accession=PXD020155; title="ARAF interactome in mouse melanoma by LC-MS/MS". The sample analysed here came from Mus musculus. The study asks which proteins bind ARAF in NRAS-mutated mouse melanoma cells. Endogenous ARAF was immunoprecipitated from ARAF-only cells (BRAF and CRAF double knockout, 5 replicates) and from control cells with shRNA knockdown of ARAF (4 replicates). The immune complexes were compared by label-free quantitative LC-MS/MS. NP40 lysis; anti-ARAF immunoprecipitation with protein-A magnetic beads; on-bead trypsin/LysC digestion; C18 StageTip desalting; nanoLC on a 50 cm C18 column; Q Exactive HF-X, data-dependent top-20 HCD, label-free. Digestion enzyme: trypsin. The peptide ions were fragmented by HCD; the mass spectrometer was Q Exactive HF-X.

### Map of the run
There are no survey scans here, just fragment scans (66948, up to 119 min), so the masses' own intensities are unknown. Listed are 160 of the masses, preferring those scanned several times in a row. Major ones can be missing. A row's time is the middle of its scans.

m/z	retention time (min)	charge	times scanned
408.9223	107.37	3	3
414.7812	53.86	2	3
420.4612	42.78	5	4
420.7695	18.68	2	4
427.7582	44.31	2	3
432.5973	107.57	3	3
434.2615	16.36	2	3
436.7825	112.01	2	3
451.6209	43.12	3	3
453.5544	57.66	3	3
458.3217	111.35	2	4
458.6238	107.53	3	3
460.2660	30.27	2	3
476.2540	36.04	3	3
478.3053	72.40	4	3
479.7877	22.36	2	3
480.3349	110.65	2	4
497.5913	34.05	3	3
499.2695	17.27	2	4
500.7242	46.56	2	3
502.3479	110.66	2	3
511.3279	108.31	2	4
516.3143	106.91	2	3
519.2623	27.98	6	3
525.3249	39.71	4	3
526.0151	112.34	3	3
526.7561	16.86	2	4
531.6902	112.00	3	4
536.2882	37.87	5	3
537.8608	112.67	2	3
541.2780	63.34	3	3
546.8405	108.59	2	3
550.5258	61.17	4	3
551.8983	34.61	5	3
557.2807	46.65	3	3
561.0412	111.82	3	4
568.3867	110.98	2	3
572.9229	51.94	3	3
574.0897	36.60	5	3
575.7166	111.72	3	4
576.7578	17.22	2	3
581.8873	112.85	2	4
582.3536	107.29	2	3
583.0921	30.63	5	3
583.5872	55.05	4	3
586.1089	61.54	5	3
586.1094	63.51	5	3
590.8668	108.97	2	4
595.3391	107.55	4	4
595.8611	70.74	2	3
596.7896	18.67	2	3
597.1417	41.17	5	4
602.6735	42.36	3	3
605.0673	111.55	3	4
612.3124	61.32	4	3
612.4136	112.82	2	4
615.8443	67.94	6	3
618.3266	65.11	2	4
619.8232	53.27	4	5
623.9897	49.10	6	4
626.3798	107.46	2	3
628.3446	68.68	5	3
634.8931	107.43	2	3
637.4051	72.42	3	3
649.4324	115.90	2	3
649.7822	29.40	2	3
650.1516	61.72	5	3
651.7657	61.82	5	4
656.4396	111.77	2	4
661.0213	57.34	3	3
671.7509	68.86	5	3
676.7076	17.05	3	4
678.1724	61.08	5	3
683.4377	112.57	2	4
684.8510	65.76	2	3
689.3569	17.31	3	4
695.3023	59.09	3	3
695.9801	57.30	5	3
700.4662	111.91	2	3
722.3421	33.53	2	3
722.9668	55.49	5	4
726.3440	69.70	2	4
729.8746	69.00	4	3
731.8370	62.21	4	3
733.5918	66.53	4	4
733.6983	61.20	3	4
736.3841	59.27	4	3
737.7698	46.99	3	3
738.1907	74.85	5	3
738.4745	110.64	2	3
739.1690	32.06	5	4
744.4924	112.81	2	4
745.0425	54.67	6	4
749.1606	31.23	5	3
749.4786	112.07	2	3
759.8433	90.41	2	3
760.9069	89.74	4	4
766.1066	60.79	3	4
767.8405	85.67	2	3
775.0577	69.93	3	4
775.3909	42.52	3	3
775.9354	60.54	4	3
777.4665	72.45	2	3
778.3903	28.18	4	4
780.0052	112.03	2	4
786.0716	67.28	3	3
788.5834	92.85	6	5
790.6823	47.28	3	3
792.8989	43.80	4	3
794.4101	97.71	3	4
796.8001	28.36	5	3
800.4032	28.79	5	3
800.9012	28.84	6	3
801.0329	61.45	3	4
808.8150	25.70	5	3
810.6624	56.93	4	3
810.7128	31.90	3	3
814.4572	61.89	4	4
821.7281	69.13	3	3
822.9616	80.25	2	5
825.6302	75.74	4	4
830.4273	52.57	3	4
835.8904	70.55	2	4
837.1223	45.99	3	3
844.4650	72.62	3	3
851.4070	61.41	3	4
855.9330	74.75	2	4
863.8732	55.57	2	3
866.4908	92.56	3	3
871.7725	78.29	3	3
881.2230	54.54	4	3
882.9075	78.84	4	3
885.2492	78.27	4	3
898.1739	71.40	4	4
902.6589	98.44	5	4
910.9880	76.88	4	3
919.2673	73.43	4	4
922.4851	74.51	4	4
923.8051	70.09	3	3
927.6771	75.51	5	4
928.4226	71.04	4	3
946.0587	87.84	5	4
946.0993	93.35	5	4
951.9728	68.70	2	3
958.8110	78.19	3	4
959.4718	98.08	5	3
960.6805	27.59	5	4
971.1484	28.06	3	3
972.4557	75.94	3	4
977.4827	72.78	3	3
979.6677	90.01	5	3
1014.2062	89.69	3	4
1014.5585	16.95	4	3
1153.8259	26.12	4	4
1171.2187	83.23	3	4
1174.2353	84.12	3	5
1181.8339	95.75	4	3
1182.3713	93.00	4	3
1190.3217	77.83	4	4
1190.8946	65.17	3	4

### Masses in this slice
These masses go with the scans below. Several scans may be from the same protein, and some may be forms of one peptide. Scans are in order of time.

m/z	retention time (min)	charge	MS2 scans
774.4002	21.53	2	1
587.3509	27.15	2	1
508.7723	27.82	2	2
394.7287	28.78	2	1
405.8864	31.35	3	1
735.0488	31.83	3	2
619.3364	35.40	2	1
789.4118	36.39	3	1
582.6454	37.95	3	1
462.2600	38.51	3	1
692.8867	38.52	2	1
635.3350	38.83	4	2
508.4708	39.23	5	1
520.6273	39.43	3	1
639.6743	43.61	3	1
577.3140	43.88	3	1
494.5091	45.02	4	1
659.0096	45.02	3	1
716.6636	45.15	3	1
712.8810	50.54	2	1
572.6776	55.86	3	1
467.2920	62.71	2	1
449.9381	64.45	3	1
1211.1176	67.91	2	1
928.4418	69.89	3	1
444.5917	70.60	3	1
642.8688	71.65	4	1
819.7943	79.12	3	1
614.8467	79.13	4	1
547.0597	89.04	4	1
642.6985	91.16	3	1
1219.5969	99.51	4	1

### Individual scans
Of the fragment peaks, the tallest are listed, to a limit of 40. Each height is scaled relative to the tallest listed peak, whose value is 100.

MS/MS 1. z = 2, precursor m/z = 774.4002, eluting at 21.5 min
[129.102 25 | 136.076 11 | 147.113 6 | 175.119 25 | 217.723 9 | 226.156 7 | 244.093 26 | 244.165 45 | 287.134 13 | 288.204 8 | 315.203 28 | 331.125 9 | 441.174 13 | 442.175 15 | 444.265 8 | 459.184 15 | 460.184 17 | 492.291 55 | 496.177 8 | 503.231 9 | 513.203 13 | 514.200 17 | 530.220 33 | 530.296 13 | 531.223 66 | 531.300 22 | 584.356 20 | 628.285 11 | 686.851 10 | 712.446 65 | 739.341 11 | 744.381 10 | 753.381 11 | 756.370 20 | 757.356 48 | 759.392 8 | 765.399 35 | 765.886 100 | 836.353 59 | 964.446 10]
Top hit: SAYQDRDKPAQIR
Est. probability: 90%
From: T-complex protein 1 subunit delta (Cct4, P80315)
Ions assigned: y1 at 175.119; y2 at 288.204; y5 at 584.356; y6 at 712.446; y8^2+ at 492.291; b7 at 836.353; b8 at 964.446; y11-17^2+ at 686.851; prec-18^2+ at 765.399; prec-17^2+ at 765.886; int. KP at 226.156; int. QD at 244.093; imm. Y at 136.076

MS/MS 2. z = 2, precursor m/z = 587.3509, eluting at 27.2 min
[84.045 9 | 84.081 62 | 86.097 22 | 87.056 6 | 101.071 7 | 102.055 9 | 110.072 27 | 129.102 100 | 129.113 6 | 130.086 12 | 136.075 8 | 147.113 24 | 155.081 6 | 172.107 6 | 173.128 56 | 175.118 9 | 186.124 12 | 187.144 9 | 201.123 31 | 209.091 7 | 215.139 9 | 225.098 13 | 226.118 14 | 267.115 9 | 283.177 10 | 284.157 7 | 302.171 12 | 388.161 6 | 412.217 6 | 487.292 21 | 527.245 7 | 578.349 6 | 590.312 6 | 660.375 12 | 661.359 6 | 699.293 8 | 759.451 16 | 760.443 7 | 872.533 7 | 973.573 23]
Top hit: TVTIVVRGSNK
Est. probability: 99%
From: T-complex protein 1 subunit delta (Cct4, P80315)
Ions assigned: y1 at 147.113; y6 at 660.375; y7 at 759.451; y8 at 872.533; y9 at 973.573; y9^2+ at 487.292; b2 at 201.123; b3 at 302.171; y1-18 at 129.102; y1-17 at 130.086; b3-18 at 284.157; a2 at 173.128; prec-18^2+ at 578.349; imm. K-17 at 84.081; imm. L/I at 86.097; imm. N at 87.056; imm. R at 129.113

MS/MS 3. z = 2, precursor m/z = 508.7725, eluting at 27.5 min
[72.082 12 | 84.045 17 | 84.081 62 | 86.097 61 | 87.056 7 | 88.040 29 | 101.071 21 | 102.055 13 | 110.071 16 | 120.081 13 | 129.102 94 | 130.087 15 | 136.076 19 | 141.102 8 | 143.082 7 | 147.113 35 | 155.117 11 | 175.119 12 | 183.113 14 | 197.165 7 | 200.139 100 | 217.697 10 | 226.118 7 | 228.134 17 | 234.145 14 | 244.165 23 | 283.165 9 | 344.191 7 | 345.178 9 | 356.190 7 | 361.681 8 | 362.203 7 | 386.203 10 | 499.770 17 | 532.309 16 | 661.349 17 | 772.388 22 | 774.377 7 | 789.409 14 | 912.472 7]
Top hit: NLQEGLQSK
Est. probability: 99%
From: Protein TANC1 (Tanc1, Q0VGY8)
Ions assigned: y1 at 147.113; y2 at 234.145; y3 at 362.203; y5 at 532.309; y6 at 661.349; y7 at 789.409; b2 at 228.134; b3 at 356.190; y1-18 at 129.102; y1-17 at 130.087; y3-18 at 344.191; y3-17 at 345.178; y7-17 at 772.388; y7-18^2+ at 386.203; a1 at 87.056; a2 at 200.139; prec-18^2+ at 499.770; imm. E-18 at 84.045; imm. K-17 at 84.081; imm. L/I at 86.097; imm. Q at 101.071; imm. E at 102.055

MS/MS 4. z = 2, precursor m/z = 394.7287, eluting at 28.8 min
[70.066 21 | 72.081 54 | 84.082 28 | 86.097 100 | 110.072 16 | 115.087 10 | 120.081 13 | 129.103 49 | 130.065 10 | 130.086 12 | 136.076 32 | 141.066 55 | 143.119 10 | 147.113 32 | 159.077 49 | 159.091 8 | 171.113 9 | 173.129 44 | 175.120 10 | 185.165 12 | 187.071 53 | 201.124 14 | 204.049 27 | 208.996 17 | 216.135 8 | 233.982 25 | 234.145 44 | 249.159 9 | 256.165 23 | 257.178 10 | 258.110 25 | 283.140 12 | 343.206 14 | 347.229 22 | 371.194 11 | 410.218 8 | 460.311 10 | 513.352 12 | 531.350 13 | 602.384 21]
Top hit: ADAALISK
Est. probability: 99%
From: Protein TANC1 (Tanc1, Q0VGY8)
Ions assigned: y1 at 147.113; y2 at 234.145; y3 at 347.229; y4 at 460.311; y5 at 531.350; y6 at 602.384; b2 at 187.071; b3 at 258.110; y1-18 at 129.103; y1-17 at 130.086; y2-18 at 216.135; a2 at 159.077; int. IS-28 at 173.129; int. IS at 201.124; int. AAL at 256.165; int. DAAL at 371.194; imm. K-17 at 84.082; imm. L/I at 86.097

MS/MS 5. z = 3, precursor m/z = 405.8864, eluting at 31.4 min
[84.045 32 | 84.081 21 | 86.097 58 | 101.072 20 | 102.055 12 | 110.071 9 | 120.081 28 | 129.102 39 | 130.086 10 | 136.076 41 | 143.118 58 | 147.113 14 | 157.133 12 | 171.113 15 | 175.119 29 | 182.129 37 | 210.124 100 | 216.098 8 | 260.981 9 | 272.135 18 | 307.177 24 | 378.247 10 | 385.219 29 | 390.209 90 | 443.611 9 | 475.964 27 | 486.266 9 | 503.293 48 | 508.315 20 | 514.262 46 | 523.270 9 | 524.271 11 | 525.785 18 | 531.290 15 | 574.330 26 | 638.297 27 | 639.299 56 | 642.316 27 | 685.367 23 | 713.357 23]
Top hit: RDLEQAISQR
Est. probability: 99%
From: Transcription factor p65 (Rela, Q04207)
Ions assigned: y1 at 175.119; y3 at 390.209; y4 at 503.293; y5 at 574.330; b2 at 272.135; b3 at 385.219; b4 at 514.262; b5 at 642.316; b6 at 713.357; y4-17 at 486.266; y6-17 at 685.367; imm. E-18 at 84.045; imm. L/I at 86.097; imm. Q at 101.072; imm. E at 102.055

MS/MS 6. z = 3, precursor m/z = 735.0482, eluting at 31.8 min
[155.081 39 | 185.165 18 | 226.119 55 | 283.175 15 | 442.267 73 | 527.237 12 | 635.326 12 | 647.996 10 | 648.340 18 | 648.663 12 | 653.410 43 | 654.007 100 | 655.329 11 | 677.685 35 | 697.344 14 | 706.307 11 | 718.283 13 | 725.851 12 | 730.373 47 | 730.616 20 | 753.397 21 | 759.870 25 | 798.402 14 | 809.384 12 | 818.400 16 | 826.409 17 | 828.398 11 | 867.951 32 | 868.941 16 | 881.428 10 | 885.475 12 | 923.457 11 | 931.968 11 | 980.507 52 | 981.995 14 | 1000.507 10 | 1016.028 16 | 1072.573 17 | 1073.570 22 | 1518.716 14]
Top hit: ATAPQTQHVSPMRQVEPPTK
Est. probability: 90%
From: Elongation factor 1-delta (Eef1d, P57776)
Ions assigned: y4 at 442.267; y11^2+ at 635.326; y13^2+ at 753.397; y15^2+ at 867.951; y16^2+ at 931.968; y17^2+ at 980.507; y17^3+ at 654.007; y18^2+ at 1016.028; y18^3+ at 677.685; b16^2+ at 881.428; y16-17^2+ at 923.457; b2-18 at 155.081; b3-18 at 226.119

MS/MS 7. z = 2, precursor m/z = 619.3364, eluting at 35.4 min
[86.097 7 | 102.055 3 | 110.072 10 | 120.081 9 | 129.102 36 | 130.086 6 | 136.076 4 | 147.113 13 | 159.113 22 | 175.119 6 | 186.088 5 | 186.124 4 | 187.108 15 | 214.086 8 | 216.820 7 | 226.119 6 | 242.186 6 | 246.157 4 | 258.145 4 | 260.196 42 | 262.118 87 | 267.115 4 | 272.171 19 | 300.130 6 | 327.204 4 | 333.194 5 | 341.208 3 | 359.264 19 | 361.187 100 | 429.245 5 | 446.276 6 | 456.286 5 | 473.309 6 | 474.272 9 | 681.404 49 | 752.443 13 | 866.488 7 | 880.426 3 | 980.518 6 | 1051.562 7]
Top hit: SVANNAPQALPR
Est. probability: 99%
From: Partitioning defective 3 homolog (Pard3, Q99NH2)
Ions assigned: y1 at 175.119; y2 at 272.171; y6 at 681.404; y6^2+ at 341.208; y7 at 752.443; y8 at 866.488; y9 at 980.518; y10 at 1051.562; b2 at 187.108; b3 at 258.145; a2 at 159.113; int. ANN at 300.130; imm. L/I at 86.097

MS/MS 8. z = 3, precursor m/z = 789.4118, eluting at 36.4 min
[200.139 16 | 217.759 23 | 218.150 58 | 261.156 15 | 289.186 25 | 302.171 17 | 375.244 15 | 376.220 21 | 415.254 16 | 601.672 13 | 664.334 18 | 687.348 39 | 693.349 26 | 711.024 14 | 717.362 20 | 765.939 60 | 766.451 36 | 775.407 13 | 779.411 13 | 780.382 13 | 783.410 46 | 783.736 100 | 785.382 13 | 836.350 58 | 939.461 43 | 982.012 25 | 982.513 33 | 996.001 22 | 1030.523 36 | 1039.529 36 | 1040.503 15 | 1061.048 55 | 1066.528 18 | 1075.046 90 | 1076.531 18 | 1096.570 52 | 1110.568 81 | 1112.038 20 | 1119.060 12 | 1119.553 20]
Top hit: SAYQDRDKPAQIRFSNISAAK
Est. probability: 90%
From: T-complex protein 1 subunit delta (Cct4, P80315)
Ions assigned: y2 at 218.150; y3 at 289.186; y4 at 376.220; y6^2+ at 302.171; y14^2+ at 765.939; b7 at 836.350; b12^2+ at 687.348; b16^2+ at 939.461; b17^2+ at 996.001; b18^2+ at 1039.529; b19^2+ at 1075.046; b20^2+ at 1110.568; y2-18 at 200.139; b18-18^2+ at 1030.523; b19-17^2+ at 1066.528; prec-18^3+ at 783.410; prec-17^3+ at 783.736

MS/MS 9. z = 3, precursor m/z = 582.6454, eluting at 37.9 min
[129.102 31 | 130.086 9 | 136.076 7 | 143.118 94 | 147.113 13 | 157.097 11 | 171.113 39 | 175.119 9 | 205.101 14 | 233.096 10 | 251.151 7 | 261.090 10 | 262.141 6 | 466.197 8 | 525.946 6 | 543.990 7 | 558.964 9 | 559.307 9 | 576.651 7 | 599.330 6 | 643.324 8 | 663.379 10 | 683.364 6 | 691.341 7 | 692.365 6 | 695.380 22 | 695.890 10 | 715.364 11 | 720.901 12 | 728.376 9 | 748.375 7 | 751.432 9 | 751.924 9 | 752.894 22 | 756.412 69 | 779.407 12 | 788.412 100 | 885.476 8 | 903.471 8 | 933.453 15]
Top hit: AVADAIRTSLGPKGM(+15.99)DK
Est. probability: 99%
From: T-complex protein 1 subunit delta (Cct4, P80315)
Ions assigned: y1 at 147.113; y2 at 262.141; y4 at 466.197; y6 at 691.341; y13^2+ at 695.380; y14^2+ at 752.894; y15^2+ at 788.412; y15^3+ at 525.946; y16^3+ at 558.964; b2 at 171.113; b9 at 885.476; y1-18 at 129.102; y1-17 at 130.086; y13-64^2+ at 663.379; y15-64^2+ at 756.412; y15-18^2+ at 779.407; a2 at 143.118

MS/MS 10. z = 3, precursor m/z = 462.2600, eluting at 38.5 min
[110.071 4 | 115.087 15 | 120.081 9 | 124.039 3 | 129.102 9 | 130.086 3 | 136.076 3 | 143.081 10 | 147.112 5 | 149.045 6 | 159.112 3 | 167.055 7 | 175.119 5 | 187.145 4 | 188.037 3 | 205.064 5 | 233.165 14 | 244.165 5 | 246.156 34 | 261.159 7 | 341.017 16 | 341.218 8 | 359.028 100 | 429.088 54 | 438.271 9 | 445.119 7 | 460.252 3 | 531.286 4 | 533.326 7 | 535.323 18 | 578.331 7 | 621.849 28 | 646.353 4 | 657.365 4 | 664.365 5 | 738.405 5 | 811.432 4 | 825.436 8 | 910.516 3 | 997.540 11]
Top hit: AASGALRNLAVDAR
Est. probability: 99%
From: Catenin delta-1 (Ctnnd1, P30999)
Ions assigned: y1 at 175.119; y2 at 246.156; y4 at 460.252; y5 at 531.286; y11^2+ at 578.331; y12^2+ at 621.849; y13^2+ at 657.365; b2 at 143.081; a2 at 115.087
Probable second peptide in the scan: IFEPPPPK [z=2] - y1 at 147.112; y2 at 244.165; b2 at 261.159; y3 at 341.218; y4 at 438.271; y5 at 535.323; y6 at 664.365; y7 at 811.432

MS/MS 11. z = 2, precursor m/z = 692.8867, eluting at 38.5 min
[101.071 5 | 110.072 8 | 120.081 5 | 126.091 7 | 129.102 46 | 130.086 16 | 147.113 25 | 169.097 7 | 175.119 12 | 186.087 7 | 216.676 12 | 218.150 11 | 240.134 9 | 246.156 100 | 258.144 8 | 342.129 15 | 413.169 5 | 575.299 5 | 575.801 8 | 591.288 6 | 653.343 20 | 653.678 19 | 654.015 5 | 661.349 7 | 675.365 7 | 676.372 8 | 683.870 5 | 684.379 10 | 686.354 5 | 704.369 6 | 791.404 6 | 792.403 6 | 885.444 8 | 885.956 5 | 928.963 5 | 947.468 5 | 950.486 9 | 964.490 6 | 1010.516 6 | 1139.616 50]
Top hit: AASGALRNLAVDAR
Est. probability: 60%
From: Catenin delta-1 (Ctnnd1, P30999), if the peptide is right
Ions assigned: y1 at 175.119; y2 at 246.156; b12 at 1139.616; prec-18^2+ at 683.870; prec-17^2+ at 684.379

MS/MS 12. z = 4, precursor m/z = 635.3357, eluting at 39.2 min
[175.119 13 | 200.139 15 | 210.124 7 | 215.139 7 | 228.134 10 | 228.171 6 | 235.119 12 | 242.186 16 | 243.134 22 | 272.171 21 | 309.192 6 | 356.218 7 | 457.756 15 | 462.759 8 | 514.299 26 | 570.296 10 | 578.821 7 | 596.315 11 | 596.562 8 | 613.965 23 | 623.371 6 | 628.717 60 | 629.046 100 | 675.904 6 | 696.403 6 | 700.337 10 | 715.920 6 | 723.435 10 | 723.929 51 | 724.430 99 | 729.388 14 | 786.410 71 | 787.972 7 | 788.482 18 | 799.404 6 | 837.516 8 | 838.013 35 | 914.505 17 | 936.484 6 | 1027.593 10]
Top hit: GVPHLYPEGVSKQPLHVSTEAHR
Est. probability: 60%
From: Protein TANC1 (Tanc1, Q0VGY8), if the peptide is right
Ions assigned: y1 at 175.119; y6 at 700.337; y7 at 799.404; y17^2+ at 936.484; y21^4+ at 596.315; y14-17^2+ at 786.410; y21^4+ M+1 at 596.562
Probable second peptide in the scan: IELKGPENTLR [z=2] - b2 at 243.134; b3 at 356.218; y6 at 729.388; y8 at 914.505; y9 at 1027.593

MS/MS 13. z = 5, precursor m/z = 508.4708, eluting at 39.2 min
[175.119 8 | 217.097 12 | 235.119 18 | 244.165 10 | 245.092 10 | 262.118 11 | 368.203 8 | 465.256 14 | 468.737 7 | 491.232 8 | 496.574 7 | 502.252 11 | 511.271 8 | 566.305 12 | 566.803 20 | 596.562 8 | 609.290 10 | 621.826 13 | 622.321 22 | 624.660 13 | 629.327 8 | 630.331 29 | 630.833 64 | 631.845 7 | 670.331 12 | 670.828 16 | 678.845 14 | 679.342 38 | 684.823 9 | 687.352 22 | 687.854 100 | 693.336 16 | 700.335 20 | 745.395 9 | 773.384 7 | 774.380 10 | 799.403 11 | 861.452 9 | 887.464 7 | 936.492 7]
Top hit: GVPHLYPEGVSKQPLHVSTEAHR
Est. probability: 90%
From: Protein TANC1 (Tanc1, Q0VGY8)
Ions assigned: y1 at 175.119; y6 at 700.335; y7 at 799.403; y8^2+ at 468.737; y17^2+ at 936.492; y17^3+ at 624.660; b14^2+ at 745.395; y11-17^2+ at 629.327; b13-18^2+ at 687.854; b16-18^2+ at 861.452

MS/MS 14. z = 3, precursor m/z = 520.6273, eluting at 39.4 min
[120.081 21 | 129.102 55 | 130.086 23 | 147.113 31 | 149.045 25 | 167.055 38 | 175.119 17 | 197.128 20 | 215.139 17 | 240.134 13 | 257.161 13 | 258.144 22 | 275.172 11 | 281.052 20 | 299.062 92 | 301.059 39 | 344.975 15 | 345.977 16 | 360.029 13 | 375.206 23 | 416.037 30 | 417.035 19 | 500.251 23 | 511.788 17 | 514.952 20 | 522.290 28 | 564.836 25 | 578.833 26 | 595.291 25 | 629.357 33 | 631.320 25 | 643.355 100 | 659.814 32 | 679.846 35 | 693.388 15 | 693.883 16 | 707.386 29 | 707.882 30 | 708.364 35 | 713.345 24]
Top hit: RSAWRVISSIEQK
Est. probability: 90%
From: 14-3-3 protein theta (Ywhaq, P68254)
Ions assigned: y1 at 147.113; y2 at 275.172; b9^2+ at 522.290; b10^2+ at 578.833; b11^2+ at 643.355; b12^2+ at 707.386; y1-18 at 129.102; y1-17 at 130.086; y2-18 at 257.161; y2-17 at 258.144; y12-18^2+ at 693.388; prec-17^3+ at 514.952; y12-18^2+ M+1 at 693.883; b12^2+ M+1 at 707.882

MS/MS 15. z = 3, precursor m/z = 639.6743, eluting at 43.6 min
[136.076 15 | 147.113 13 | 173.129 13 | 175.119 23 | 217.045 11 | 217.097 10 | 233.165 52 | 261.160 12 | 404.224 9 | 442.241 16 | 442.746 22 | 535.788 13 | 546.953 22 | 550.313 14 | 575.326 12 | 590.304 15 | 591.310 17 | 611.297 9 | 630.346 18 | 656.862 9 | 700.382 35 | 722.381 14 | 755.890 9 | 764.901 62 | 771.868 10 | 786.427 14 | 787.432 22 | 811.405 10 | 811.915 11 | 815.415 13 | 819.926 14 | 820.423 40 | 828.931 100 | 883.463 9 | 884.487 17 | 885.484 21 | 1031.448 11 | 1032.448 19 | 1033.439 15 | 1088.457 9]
Top hit: FLQESNVLYQHNLRR
Est. probability: 99%
From: Signal transducer and activator of transcription 3 (Stat3, P42227)
Ions assigned: y1 at 175.119; y8^2+ at 550.313; y10^2+ at 656.862; y11^2+ at 700.382; y12^2+ at 764.901; y13^2+ at 828.931; y14^2+ at 885.484; b2 at 261.160; y12-18^2+ at 755.890; y13-18^2+ at 819.926; y13-17^2+ at 820.423; a2 at 233.165; imm. Y at 136.076

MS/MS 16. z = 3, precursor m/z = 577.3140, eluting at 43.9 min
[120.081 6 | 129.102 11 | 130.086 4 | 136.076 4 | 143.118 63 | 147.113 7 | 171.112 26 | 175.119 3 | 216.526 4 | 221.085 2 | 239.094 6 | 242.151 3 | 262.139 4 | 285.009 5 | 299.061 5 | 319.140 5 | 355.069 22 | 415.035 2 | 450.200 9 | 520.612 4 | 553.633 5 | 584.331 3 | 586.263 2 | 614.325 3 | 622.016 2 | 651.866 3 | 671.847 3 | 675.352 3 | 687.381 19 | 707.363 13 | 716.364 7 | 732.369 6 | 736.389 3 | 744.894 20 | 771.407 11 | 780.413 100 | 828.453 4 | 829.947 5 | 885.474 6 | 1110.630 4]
Against scan 9, the neutral mass is about 15.99 Da lighter. Recurring here: scan 9's b2, b9, y1 and y2. Moved by the same mass, divided by the ion's charge: that scan's y4 to 450.200, y6 to 675.352, y13^2+ to 687.381, y14^2+ to 744.894, y15^2+ to 780.413.
Top hit: AVADAIRTSLGPKGMDK
Est. probability: 99%
From: T-complex protein 1 subunit delta (Cct4, P80315)
Ions assigned: y1 at 147.113; y2 at 262.139; y4 at 450.200; y6 at 675.352; y7 at 732.369; y12^2+ at 651.866; y13^2+ at 687.381; y14^2+ at 744.894; y15^2+ at 780.413; y15^3+ at 520.612; y16^2+ at 829.947; y16^3+ at 553.633; b2 at 171.112; b3 at 242.151; b9 at 885.474; y1-18 at 129.102; y1-17 at 130.086; y15-18^2+ at 771.407; a2 at 143.118

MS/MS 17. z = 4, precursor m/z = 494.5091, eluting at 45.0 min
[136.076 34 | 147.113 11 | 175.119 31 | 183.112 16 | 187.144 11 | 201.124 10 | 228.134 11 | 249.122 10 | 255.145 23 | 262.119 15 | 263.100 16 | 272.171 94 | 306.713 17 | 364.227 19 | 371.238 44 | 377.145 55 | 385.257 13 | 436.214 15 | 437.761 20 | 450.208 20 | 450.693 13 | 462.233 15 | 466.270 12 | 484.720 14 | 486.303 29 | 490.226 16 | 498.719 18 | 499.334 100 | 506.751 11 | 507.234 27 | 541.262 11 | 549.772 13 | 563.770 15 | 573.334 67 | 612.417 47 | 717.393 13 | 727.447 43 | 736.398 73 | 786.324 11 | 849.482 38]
Top hit: LNGPQDHNHLLYSTIPR
Est. probability: 99%
From: Catenin delta-1 (Ctnnd1, P30999)
Ions assigned: y1 at 175.119; y2 at 272.171; y3 at 385.257; y4 at 486.303; y5 at 573.334; y6 at 736.398; y7 at 849.482; b2 at 228.134; b9^2+ at 507.234; b10^2+ at 563.770; y2-17 at 255.145; b9-17^2+ at 498.719; imm. Y at 136.076

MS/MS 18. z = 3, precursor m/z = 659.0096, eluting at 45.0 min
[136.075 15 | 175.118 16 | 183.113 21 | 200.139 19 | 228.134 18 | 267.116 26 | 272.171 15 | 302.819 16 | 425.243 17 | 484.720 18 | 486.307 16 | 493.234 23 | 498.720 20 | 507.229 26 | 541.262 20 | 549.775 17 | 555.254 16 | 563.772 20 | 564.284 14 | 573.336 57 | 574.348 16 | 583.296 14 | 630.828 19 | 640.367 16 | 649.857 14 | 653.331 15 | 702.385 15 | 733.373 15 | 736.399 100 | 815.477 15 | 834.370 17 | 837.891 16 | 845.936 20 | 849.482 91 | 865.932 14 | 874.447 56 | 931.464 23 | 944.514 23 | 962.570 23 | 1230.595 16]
The same neutral mass as scan 17, at another charge and at about the same time. Recurring here: scan 17's b9^2+, b10^2+, y1, y2, y4, y5, y6 and y7.
Top hit: LNGPQDHNHLLYSTIPR
Est. probability: 99%
From: Catenin delta-1 (Ctnnd1, P30999)
Ions assigned: y1 at 175.118; y2 at 272.171; y4 at 486.307; y5 at 573.336; y6 at 736.399; y7 at 849.482; y7^2+ at 425.243; y8 at 962.570; y12^2+ at 733.373; y14^2+ at 845.936; y15^2+ at 874.447; y15^3+ at 583.296; y16^2+ at 931.464; b2 at 228.134; b9^2+ at 507.229; b10^2+ at 563.772; y15-17^2+ at 865.932; b5-17 at 493.234; b9-17^2+ at 498.720; b10-17^2+ at 555.254; a2 at 200.139; prec-17^3+ at 653.331; imm. Y at 136.075

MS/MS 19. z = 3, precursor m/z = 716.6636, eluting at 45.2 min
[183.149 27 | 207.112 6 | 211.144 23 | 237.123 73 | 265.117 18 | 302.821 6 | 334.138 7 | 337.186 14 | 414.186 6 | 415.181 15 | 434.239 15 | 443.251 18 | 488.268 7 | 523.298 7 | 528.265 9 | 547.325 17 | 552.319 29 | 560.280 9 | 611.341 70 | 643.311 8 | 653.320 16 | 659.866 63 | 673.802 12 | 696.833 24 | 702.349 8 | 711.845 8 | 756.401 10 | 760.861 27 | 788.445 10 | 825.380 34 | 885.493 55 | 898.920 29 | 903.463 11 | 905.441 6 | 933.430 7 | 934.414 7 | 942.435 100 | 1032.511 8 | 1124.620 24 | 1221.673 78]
Top hit: TYSFEQSWSSSRPASQSGR
Est. probability: 99%
From: Partitioning defective 3 homolog (Pard3, Q99NH2)
Ions assigned: y7 at 702.349; y10 at 1032.511; y11^2+ at 560.280; y12^2+ at 653.320; y13^2+ at 696.833; y14^2+ at 760.861; y15^2+ at 825.380; y16^2+ at 898.920; y17^2+ at 942.435; b2 at 265.117; y17-18^2+ at 933.430; b3-18 at 334.138; a2 at 237.123
Probable second peptide in the scan: LPPPAAPPPAPPPGR [z=2] - b2 at 211.144; y5 at 523.298; b6 at 547.325; y9 at 885.493; y12 at 1124.620; y13 at 1221.673

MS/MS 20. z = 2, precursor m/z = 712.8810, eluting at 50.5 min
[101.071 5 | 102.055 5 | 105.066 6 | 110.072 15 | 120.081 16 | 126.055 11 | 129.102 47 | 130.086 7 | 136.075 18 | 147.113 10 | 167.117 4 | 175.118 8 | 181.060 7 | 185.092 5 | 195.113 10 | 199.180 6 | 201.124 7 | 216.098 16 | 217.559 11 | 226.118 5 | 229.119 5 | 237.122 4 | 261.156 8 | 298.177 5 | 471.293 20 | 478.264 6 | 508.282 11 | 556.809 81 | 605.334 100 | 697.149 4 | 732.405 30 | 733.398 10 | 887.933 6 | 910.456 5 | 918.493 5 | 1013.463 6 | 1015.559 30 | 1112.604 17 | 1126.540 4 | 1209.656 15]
Top hit: SQPPPSVPSPYIR
Est. probability: 99%
From: Protein TANC1 (Tanc1, Q0VGY8)
Ions assigned: y1 at 175.118; y6 at 732.405; y8 at 918.493; y9 at 1015.559; y9^2+ at 508.282; y10 at 1112.604; y10^2+ at 556.809; y11 at 1209.656; y11^2+ at 605.334; b2 at 216.098; int. PP-28 at 167.117; int. PS at 185.092; int. PP at 195.113; int. QP at 226.118; int. PPPSV at 478.264; imm. Q at 101.071; imm. Y at 136.075

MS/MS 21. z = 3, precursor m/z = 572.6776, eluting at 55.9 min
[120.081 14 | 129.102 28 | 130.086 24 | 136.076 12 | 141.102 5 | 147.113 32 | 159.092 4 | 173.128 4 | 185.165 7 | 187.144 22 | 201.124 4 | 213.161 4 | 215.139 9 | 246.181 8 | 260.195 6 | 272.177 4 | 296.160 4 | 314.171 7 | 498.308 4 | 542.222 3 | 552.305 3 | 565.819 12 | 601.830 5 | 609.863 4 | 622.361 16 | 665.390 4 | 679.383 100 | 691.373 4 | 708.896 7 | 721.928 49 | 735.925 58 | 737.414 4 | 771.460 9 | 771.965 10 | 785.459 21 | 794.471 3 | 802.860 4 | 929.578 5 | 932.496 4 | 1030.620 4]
Top hit: VLREERAYILNLVK
Est. probability: 99%
From: T-complex protein 1 subunit delta (Cct4, P80315)
Ions assigned: y1 at 147.113; y2 at 246.181; y10^2+ at 609.863; b2 at 213.161; b4 at 498.308; b9^2+ at 565.819; b10^2+ at 622.361; b11^2+ at 679.383; b12^2+ at 735.925; b13^2+ at 785.459; y1-18 at 129.102; y1-17 at 130.086; a2 at 185.165; imm. Y at 136.076

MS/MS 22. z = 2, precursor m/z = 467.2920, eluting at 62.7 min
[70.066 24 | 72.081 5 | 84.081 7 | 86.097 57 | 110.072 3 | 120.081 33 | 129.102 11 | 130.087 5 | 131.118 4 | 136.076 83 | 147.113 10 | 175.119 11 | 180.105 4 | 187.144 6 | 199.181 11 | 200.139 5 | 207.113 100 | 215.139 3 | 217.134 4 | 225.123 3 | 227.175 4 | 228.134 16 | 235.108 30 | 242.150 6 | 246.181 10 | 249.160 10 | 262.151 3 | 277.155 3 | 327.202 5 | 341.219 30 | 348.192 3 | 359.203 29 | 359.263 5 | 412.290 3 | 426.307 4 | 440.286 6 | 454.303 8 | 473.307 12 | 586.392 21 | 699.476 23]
Top hit: AYILNLVK
Est. probability: 99%
From: T-complex protein 1 subunit delta (Cct4, P80315)
Ions assigned: y1 at 147.113; y2 at 246.181; y3 at 359.263; y4 at 473.307; y5 at 586.392; y6 at 699.476; b2 at 235.108; b3 at 348.192; y1-18 at 129.102; y1-17 at 130.087; a2 at 207.113; int. IL-28 at 199.181; int. LN-28 at 200.139; int. IL at 227.175; int. LN at 228.134; int. YI-28 at 249.160; int. YI at 277.155; int. NLV at 327.202; int. ILN at 341.219; int. LNLV at 440.286; int. ILNL at 454.303; imm. V at 72.081; imm. K-17 at 84.081; imm. L/I at 86.097; imm. Y at 136.076

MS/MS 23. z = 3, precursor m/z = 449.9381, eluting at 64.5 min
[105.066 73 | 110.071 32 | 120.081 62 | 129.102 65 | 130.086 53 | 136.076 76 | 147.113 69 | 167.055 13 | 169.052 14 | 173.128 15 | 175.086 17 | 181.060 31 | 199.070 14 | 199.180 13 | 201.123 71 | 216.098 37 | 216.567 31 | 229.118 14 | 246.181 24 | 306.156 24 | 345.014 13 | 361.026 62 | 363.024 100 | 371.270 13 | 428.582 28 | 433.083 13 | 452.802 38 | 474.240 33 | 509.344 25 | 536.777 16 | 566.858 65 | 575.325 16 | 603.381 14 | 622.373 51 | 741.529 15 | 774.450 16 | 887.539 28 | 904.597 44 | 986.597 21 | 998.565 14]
Top hit: SQDIYLRLLVK
Est. probability: 99%
From: Large ribosomal subunit protein eL18 (Rpl18, P35980)
Ions assigned: y1 at 147.113; y2 at 246.181; y6 at 741.529; y6^2+ at 371.270; y7 at 904.597; y7^2+ at 452.802; y8^2+ at 509.344; y9^2+ at 566.858; b2 at 216.098; y1-18 at 129.102; y1-17 at 130.086; y10-17^2+ at 622.373; b2-17 at 199.070; imm. Y at 136.076

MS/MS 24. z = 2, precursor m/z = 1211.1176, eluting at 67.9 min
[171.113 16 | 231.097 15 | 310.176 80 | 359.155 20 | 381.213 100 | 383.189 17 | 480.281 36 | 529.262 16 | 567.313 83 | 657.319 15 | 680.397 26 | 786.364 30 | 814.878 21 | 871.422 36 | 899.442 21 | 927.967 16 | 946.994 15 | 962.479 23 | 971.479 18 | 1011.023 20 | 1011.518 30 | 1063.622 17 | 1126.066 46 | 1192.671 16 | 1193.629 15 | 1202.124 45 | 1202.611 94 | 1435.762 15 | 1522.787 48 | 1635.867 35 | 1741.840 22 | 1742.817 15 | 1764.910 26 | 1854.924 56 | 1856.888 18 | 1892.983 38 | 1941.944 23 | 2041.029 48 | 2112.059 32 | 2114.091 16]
Top hit: AVTEQGAELSNEERNLLSVAYK
Est. probability: 99%
From: 14-3-3 protein theta (Ywhaq, P68254)
Ions assigned: y2 at 310.176; y3 at 381.213; y4 at 480.281; y5 at 567.313; y6 at 680.397; y9 at 1063.622; y10 at 1192.671; y12 at 1435.762; y13 at 1522.787; y14 at 1635.867; y15 at 1764.910; y17 at 1892.983; y17^2+ at 946.994; y18^2+ at 1011.023; y20^2+ at 1126.066; b2 at 171.113; b5 at 529.262; b7 at 657.319; b8 at 786.364; b9 at 899.442; b15^2+ at 814.878; b16 at 1741.840; b16^2+ at 871.422; b17 at 1854.924; b17^2+ at 927.967; b18 at 1941.944; b18^2+ at 971.479; b19 at 2041.029; b20 at 2112.059; b4-18 at 383.189; b18-18^2+ at 962.479; prec-18^2+ at 1202.124; prec-17^2+ at 1202.611; int. TE at 231.097; int. TEQ at 359.155; y18^2+ M+1 at 1011.518

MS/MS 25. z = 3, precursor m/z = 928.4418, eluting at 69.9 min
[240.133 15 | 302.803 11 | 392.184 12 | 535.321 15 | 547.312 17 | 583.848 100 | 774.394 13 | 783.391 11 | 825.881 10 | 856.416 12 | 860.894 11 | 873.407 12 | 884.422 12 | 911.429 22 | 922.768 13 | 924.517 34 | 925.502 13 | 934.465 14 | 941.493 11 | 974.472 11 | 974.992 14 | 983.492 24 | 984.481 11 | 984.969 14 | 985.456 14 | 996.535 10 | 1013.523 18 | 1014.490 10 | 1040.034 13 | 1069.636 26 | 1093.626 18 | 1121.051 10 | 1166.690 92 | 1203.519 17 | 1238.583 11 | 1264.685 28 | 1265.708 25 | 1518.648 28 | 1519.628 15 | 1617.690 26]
Top hit: TDMDNQIVVSDYAQMDRVLREER
Est. probability: 60%
From: T-complex protein 1 subunit delta (Cct4, P80315), if the peptide is right
Ions assigned: y12^2+ at 783.391; y14^2+ at 884.422; y16^2+ at 983.492; y17^2+ at 1040.034; y21^3+ at 856.416; y12-18^2+ at 774.394; y16-18^2+ at 974.472; y16-17^2+ at 974.992; prec-17^3+ at 922.768

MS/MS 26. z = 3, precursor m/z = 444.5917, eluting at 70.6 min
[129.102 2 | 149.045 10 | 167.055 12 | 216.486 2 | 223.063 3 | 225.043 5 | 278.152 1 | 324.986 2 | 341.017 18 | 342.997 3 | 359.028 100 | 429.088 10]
Top hit: KDLLDIIKDMK
Est. probability: 60%
From: Small ribosomal subunit protein mS31 (Mrps31, Q61733), if the peptide is right
Ions assigned: y2 at 278.152; y1-18 at 129.102

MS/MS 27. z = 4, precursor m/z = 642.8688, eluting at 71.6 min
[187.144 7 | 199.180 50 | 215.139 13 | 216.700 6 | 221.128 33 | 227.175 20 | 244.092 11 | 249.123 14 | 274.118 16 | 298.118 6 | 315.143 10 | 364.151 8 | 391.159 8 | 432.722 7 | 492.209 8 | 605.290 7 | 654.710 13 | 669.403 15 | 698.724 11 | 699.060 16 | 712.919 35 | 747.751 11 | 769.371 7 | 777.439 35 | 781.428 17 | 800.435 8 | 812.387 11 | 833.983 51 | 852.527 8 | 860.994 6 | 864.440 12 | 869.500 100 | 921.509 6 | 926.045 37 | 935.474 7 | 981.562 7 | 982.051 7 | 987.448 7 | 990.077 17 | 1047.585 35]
Top hit: ILTFDQLALESPKGRGTVLLSGPR
Est. probability: 90%
From: Large ribosomal subunit protein eL18 (Rpl18, P35980)
Ions assigned: y13^2+ at 669.403; y14^2+ at 712.919; y15^2+ at 777.439; y16^2+ at 833.983; y17^2+ at 869.500; y18^2+ at 926.045; y19^2+ at 990.077; y20^2+ at 1047.585; y20^3+ at 698.724; y21^3+ at 747.751; y22^3+ at 781.428; b2 at 227.175; y17-17^2+ at 860.994; y19-17^2+ at 981.562; a2 at 199.180; int. LT-28 at 187.144; int. LT at 215.139; int. TF-28 at 221.128; int. DQ at 244.092; int. TF at 249.123; int. TFD at 364.151; int. FDQ at 391.159; int. TFDQ at 492.209; y20^3+ M+1 at 699.060

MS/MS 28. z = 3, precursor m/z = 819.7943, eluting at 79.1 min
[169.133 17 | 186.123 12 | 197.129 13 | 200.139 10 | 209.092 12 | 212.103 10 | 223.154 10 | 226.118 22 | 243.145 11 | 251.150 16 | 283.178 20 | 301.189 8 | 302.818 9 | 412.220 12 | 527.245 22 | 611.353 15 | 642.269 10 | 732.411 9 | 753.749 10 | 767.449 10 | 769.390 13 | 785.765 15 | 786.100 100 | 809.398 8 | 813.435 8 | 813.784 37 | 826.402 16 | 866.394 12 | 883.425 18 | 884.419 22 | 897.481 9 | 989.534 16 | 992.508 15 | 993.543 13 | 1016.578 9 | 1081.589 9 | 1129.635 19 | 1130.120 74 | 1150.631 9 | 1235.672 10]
Top hit: RALIAGGGAPEIELALRLTEYSR picked at isotope +1
Est. probability: 60%
From: T-complex protein 1 subunit delta (Cct4, P80315), if the peptide is right
Ions assigned: y10^2+ at 611.353; y12^2+ at 732.411; y22^2+ at 1150.631; b9 at 767.449; b11 at 993.543; b13 at 1235.672; b20^2+ at 1016.578; b6-17^2+ at 283.178; prec-17^3+ at 813.784

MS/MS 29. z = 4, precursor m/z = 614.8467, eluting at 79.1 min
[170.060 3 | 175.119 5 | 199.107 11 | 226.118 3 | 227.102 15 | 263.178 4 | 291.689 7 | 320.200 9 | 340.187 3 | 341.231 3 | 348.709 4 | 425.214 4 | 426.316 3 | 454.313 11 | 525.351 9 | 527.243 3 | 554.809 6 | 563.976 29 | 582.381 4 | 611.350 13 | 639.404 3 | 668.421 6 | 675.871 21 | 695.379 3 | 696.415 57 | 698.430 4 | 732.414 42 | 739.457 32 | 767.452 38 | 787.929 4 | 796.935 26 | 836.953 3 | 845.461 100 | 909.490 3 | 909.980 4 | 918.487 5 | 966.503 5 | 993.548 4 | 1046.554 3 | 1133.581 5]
Top hit: RALIAGGGAPEIELALRLTEYSR
Est. probability: 99%
From: T-complex protein 1 subunit delta (Cct4, P80315)
Ions assigned: y1 at 175.119; y3 at 425.214; y9^2+ at 554.809; y10^2+ at 611.350; y11^2+ at 675.871; y12^2+ at 732.414; y13^2+ at 796.935; y14^2+ at 845.461; y14^3+ at 563.976; y16^2+ at 909.490; y18^2+ at 966.503; b3 at 341.231; b4 at 454.313; b5 at 525.351; b5^2+ at 263.178; b6^2+ at 291.689; b7^2+ at 320.200; b8 at 696.415; b8^2+ at 348.709; b9 at 767.452; b11 at 993.548; y13-18^2+ at 787.929; y14-17^2+ at 836.953; a4 at 426.316; a8 at 668.421; a9 at 739.457; int. PE-28 at 199.107; int. GAP at 226.118; int. PE at 227.102; int. PEI at 340.187

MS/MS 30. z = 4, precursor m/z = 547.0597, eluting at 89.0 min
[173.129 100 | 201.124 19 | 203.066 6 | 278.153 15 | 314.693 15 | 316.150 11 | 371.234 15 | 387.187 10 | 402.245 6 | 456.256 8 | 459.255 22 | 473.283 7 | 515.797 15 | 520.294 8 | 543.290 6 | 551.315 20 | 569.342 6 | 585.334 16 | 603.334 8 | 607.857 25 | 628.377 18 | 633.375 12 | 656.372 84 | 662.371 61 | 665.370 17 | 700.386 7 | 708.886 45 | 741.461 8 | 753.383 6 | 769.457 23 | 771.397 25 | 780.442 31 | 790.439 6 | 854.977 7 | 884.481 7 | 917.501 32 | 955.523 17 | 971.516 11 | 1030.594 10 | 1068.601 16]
Top hit: SILRDALSDLALHFLNKMK
Est. probability: 99%
From: T-complex protein 1 subunit delta (Cct4, P80315)
Ions assigned: y2 at 278.153; y4 at 520.294; y5 at 633.375; y6 at 780.442; y7 at 917.501; y7^2+ at 459.255; y8 at 1030.594; y8^2+ at 515.797; y9^2+ at 551.315; y10^2+ at 607.857; y11^2+ at 665.370; y12^2+ at 708.886; y17^3+ at 662.371; b2 at 201.124; b5 at 585.334; b6 at 656.372; b7 at 769.457; b9 at 971.516; a2 at 173.129; a6 at 628.377; a7 at 741.461; int. SD at 203.066; int. LSD at 316.150; int. DALS at 387.187; int. LRDA at 456.256

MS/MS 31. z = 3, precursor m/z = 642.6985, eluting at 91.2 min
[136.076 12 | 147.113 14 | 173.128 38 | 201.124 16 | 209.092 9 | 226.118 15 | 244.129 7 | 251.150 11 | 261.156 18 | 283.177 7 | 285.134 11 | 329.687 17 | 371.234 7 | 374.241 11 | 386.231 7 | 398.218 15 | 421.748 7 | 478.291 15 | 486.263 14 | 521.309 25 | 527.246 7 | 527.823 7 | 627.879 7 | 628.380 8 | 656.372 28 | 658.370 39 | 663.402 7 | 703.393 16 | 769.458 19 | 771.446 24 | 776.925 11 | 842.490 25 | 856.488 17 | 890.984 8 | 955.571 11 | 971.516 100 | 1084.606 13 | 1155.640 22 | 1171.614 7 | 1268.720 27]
Against scan 30, this peptide measures about 259.14 Da lighter. The peaks in common include that scan's b2, b6, b7 and b9. Shifted by that mass, divided by the ion's charge: that scan's y4 to 261.156 (y2 here), y5 to 374.241 (y3 here), y6 to 521.309 (y4 here), y7 to 658.370 (y5 here), y7^2+ to 329.687 (y5^2+ here).
Top hit: SILRDALSDLALHFLNK
Est. probability: 99%
From: T-complex protein 1 subunit delta (Cct4, P80315)
Ions assigned: y1 at 147.113; y2 at 261.156; y3 at 374.241; y4 at 521.309; y5 at 658.370; y5^2+ at 329.687; y6 at 771.446; y6^2+ at 386.231; y7 at 842.490; y7^2+ at 421.748; y8 at 955.571; y8^2+ at 478.291; b2 at 201.124; b6 at 656.372; b7 at 769.458; b8 at 856.488; b9 at 971.516; b9^2+ at 486.263; b10 at 1084.606; b11 at 1155.640; b12 at 1268.720; b13^2+ at 703.393; b14^2+ at 776.925; y2-17 at 244.129; a2 at 173.128; a6 at 628.380; int. LH at 251.150; int. HF at 285.134; int. LHF at 398.218

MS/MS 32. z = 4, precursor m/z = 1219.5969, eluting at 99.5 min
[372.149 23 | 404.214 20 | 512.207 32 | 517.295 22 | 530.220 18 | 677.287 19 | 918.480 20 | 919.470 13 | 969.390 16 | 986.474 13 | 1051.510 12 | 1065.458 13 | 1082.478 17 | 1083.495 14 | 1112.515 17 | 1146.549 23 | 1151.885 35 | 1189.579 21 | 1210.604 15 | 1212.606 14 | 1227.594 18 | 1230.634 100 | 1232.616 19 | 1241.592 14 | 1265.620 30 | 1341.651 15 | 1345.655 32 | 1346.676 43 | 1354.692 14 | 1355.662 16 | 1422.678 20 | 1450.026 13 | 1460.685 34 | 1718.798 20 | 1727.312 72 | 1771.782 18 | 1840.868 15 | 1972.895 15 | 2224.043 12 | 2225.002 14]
Top hit: none found

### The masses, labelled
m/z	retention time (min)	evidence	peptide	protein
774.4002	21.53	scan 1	SAYQDRDKPAQIR	Cct4
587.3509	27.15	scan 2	TVTIVVRGSNK	Cct4
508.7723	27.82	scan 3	NLQEGLQSK	Tanc1
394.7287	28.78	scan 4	ADAALISK	Tanc1
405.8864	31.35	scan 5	RDLEQAISQR	Rela
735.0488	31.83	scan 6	ATAPQTQHVSPMRQVEPPTK	Eef1d
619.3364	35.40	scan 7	SVANNAPQALPR	Pard3
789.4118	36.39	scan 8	SAYQDRDKPAQIRFSNISAAK	Cct4
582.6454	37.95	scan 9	AVADAIRTSLGPKGM(+15.99)DK	Cct4
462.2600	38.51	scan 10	AASGALRNLAVDAR	Ctnnd1
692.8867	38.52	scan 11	AASGALRNLAVDAR (uncertain)	Ctnnd1, if the peptide is right
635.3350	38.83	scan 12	GVPHLYPEGVSKQPLHVSTEAHR (uncertain)	Tanc1, if the peptide is right
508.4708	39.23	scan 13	GVPHLYPEGVSKQPLHVSTEAHR	Tanc1
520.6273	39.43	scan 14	RSAWRVISSIEQK	Ywhaq
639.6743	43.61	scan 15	FLQESNVLYQHNLRR	Stat3
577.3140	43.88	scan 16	AVADAIRTSLGPKGMDK	Cct4
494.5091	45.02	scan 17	LNGPQDHNHLLYSTIPR	Ctnnd1
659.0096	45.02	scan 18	LNGPQDHNHLLYSTIPR	Ctnnd1
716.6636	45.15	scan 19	TYSFEQSWSSSRPASQSGR	Pard3
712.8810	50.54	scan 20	SQPPPSVPSPYIR	Tanc1
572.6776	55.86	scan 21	VLREERAYILNLVK	Cct4
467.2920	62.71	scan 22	AYILNLVK	Cct4
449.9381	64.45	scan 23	SQDIYLRLLVK	Rpl18
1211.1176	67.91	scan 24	AVTEQGAELSNEERNLLSVAYK	Ywhaq
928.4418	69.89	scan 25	TDMDNQIVVSDYAQMDRVLREER (uncertain)	Cct4, if the peptide is right
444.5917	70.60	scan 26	KDLLDIIKDMK (uncertain)	Mrps31, if the peptide is right
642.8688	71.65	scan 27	ILTFDQLALESPKGRGTVLLSGPR	Rpl18
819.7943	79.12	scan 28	RALIAGGGAPEIELALRLTEYSR picked at isotope +1 (uncertain)	Cct4, if the peptide is right
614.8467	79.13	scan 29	RALIAGGGAPEIELALRLTEYSR	Cct4
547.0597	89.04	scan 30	SILRDALSDLALHFLNKMK	Cct4
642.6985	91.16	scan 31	SILRDALSDLALHFLNK	Cct4
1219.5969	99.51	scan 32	no label	-

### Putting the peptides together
- Scans 1, 2, 8, 9, 16, 21, 22, 29, 30 and 31: 9 peptides of T-complex protein 1 subunit delta (Cct4, P80315). These scans cover residues 22-59, 275-288, 303-321, 385-395 and 419-441 of its 539 residues. Scans 25 and 28 may belong here too.
- Scans 3, 4, 13 and 20: 4 peptides of Protein TANC1 (Tanc1, Q0VGY8). These scans cover residues 681-688, 1474-1495 and 1817-1839 of its 1856 residues. Scan 12 may belong here too.
- Scans 7 and 19: 2 peptides of Partitioning defective 3 homolog (Pard3, Q99NH2). These scans cover residues 393-404 and 1170-1188 of its 1333 residues.
- Scans 10, 17 and 18: 2 peptides of Catenin delta-1 (Ctnnd1, P30999). These scans cover residues 85-101 and 729-742 of its 938 residues. Scan 11 may belong here too.
- Scans 14 and 24: 2 peptides of 14-3-3 protein theta (Ywhaq, P68254). These scans cover residues 28-49 and 56-68 of its 245 residues.
- Scans 23 and 27: 2 peptides of Large ribosomal subunit protein eL18 (Rpl18, P35980). These scans cover residues 20-30 and 120-143 of its 188 residues.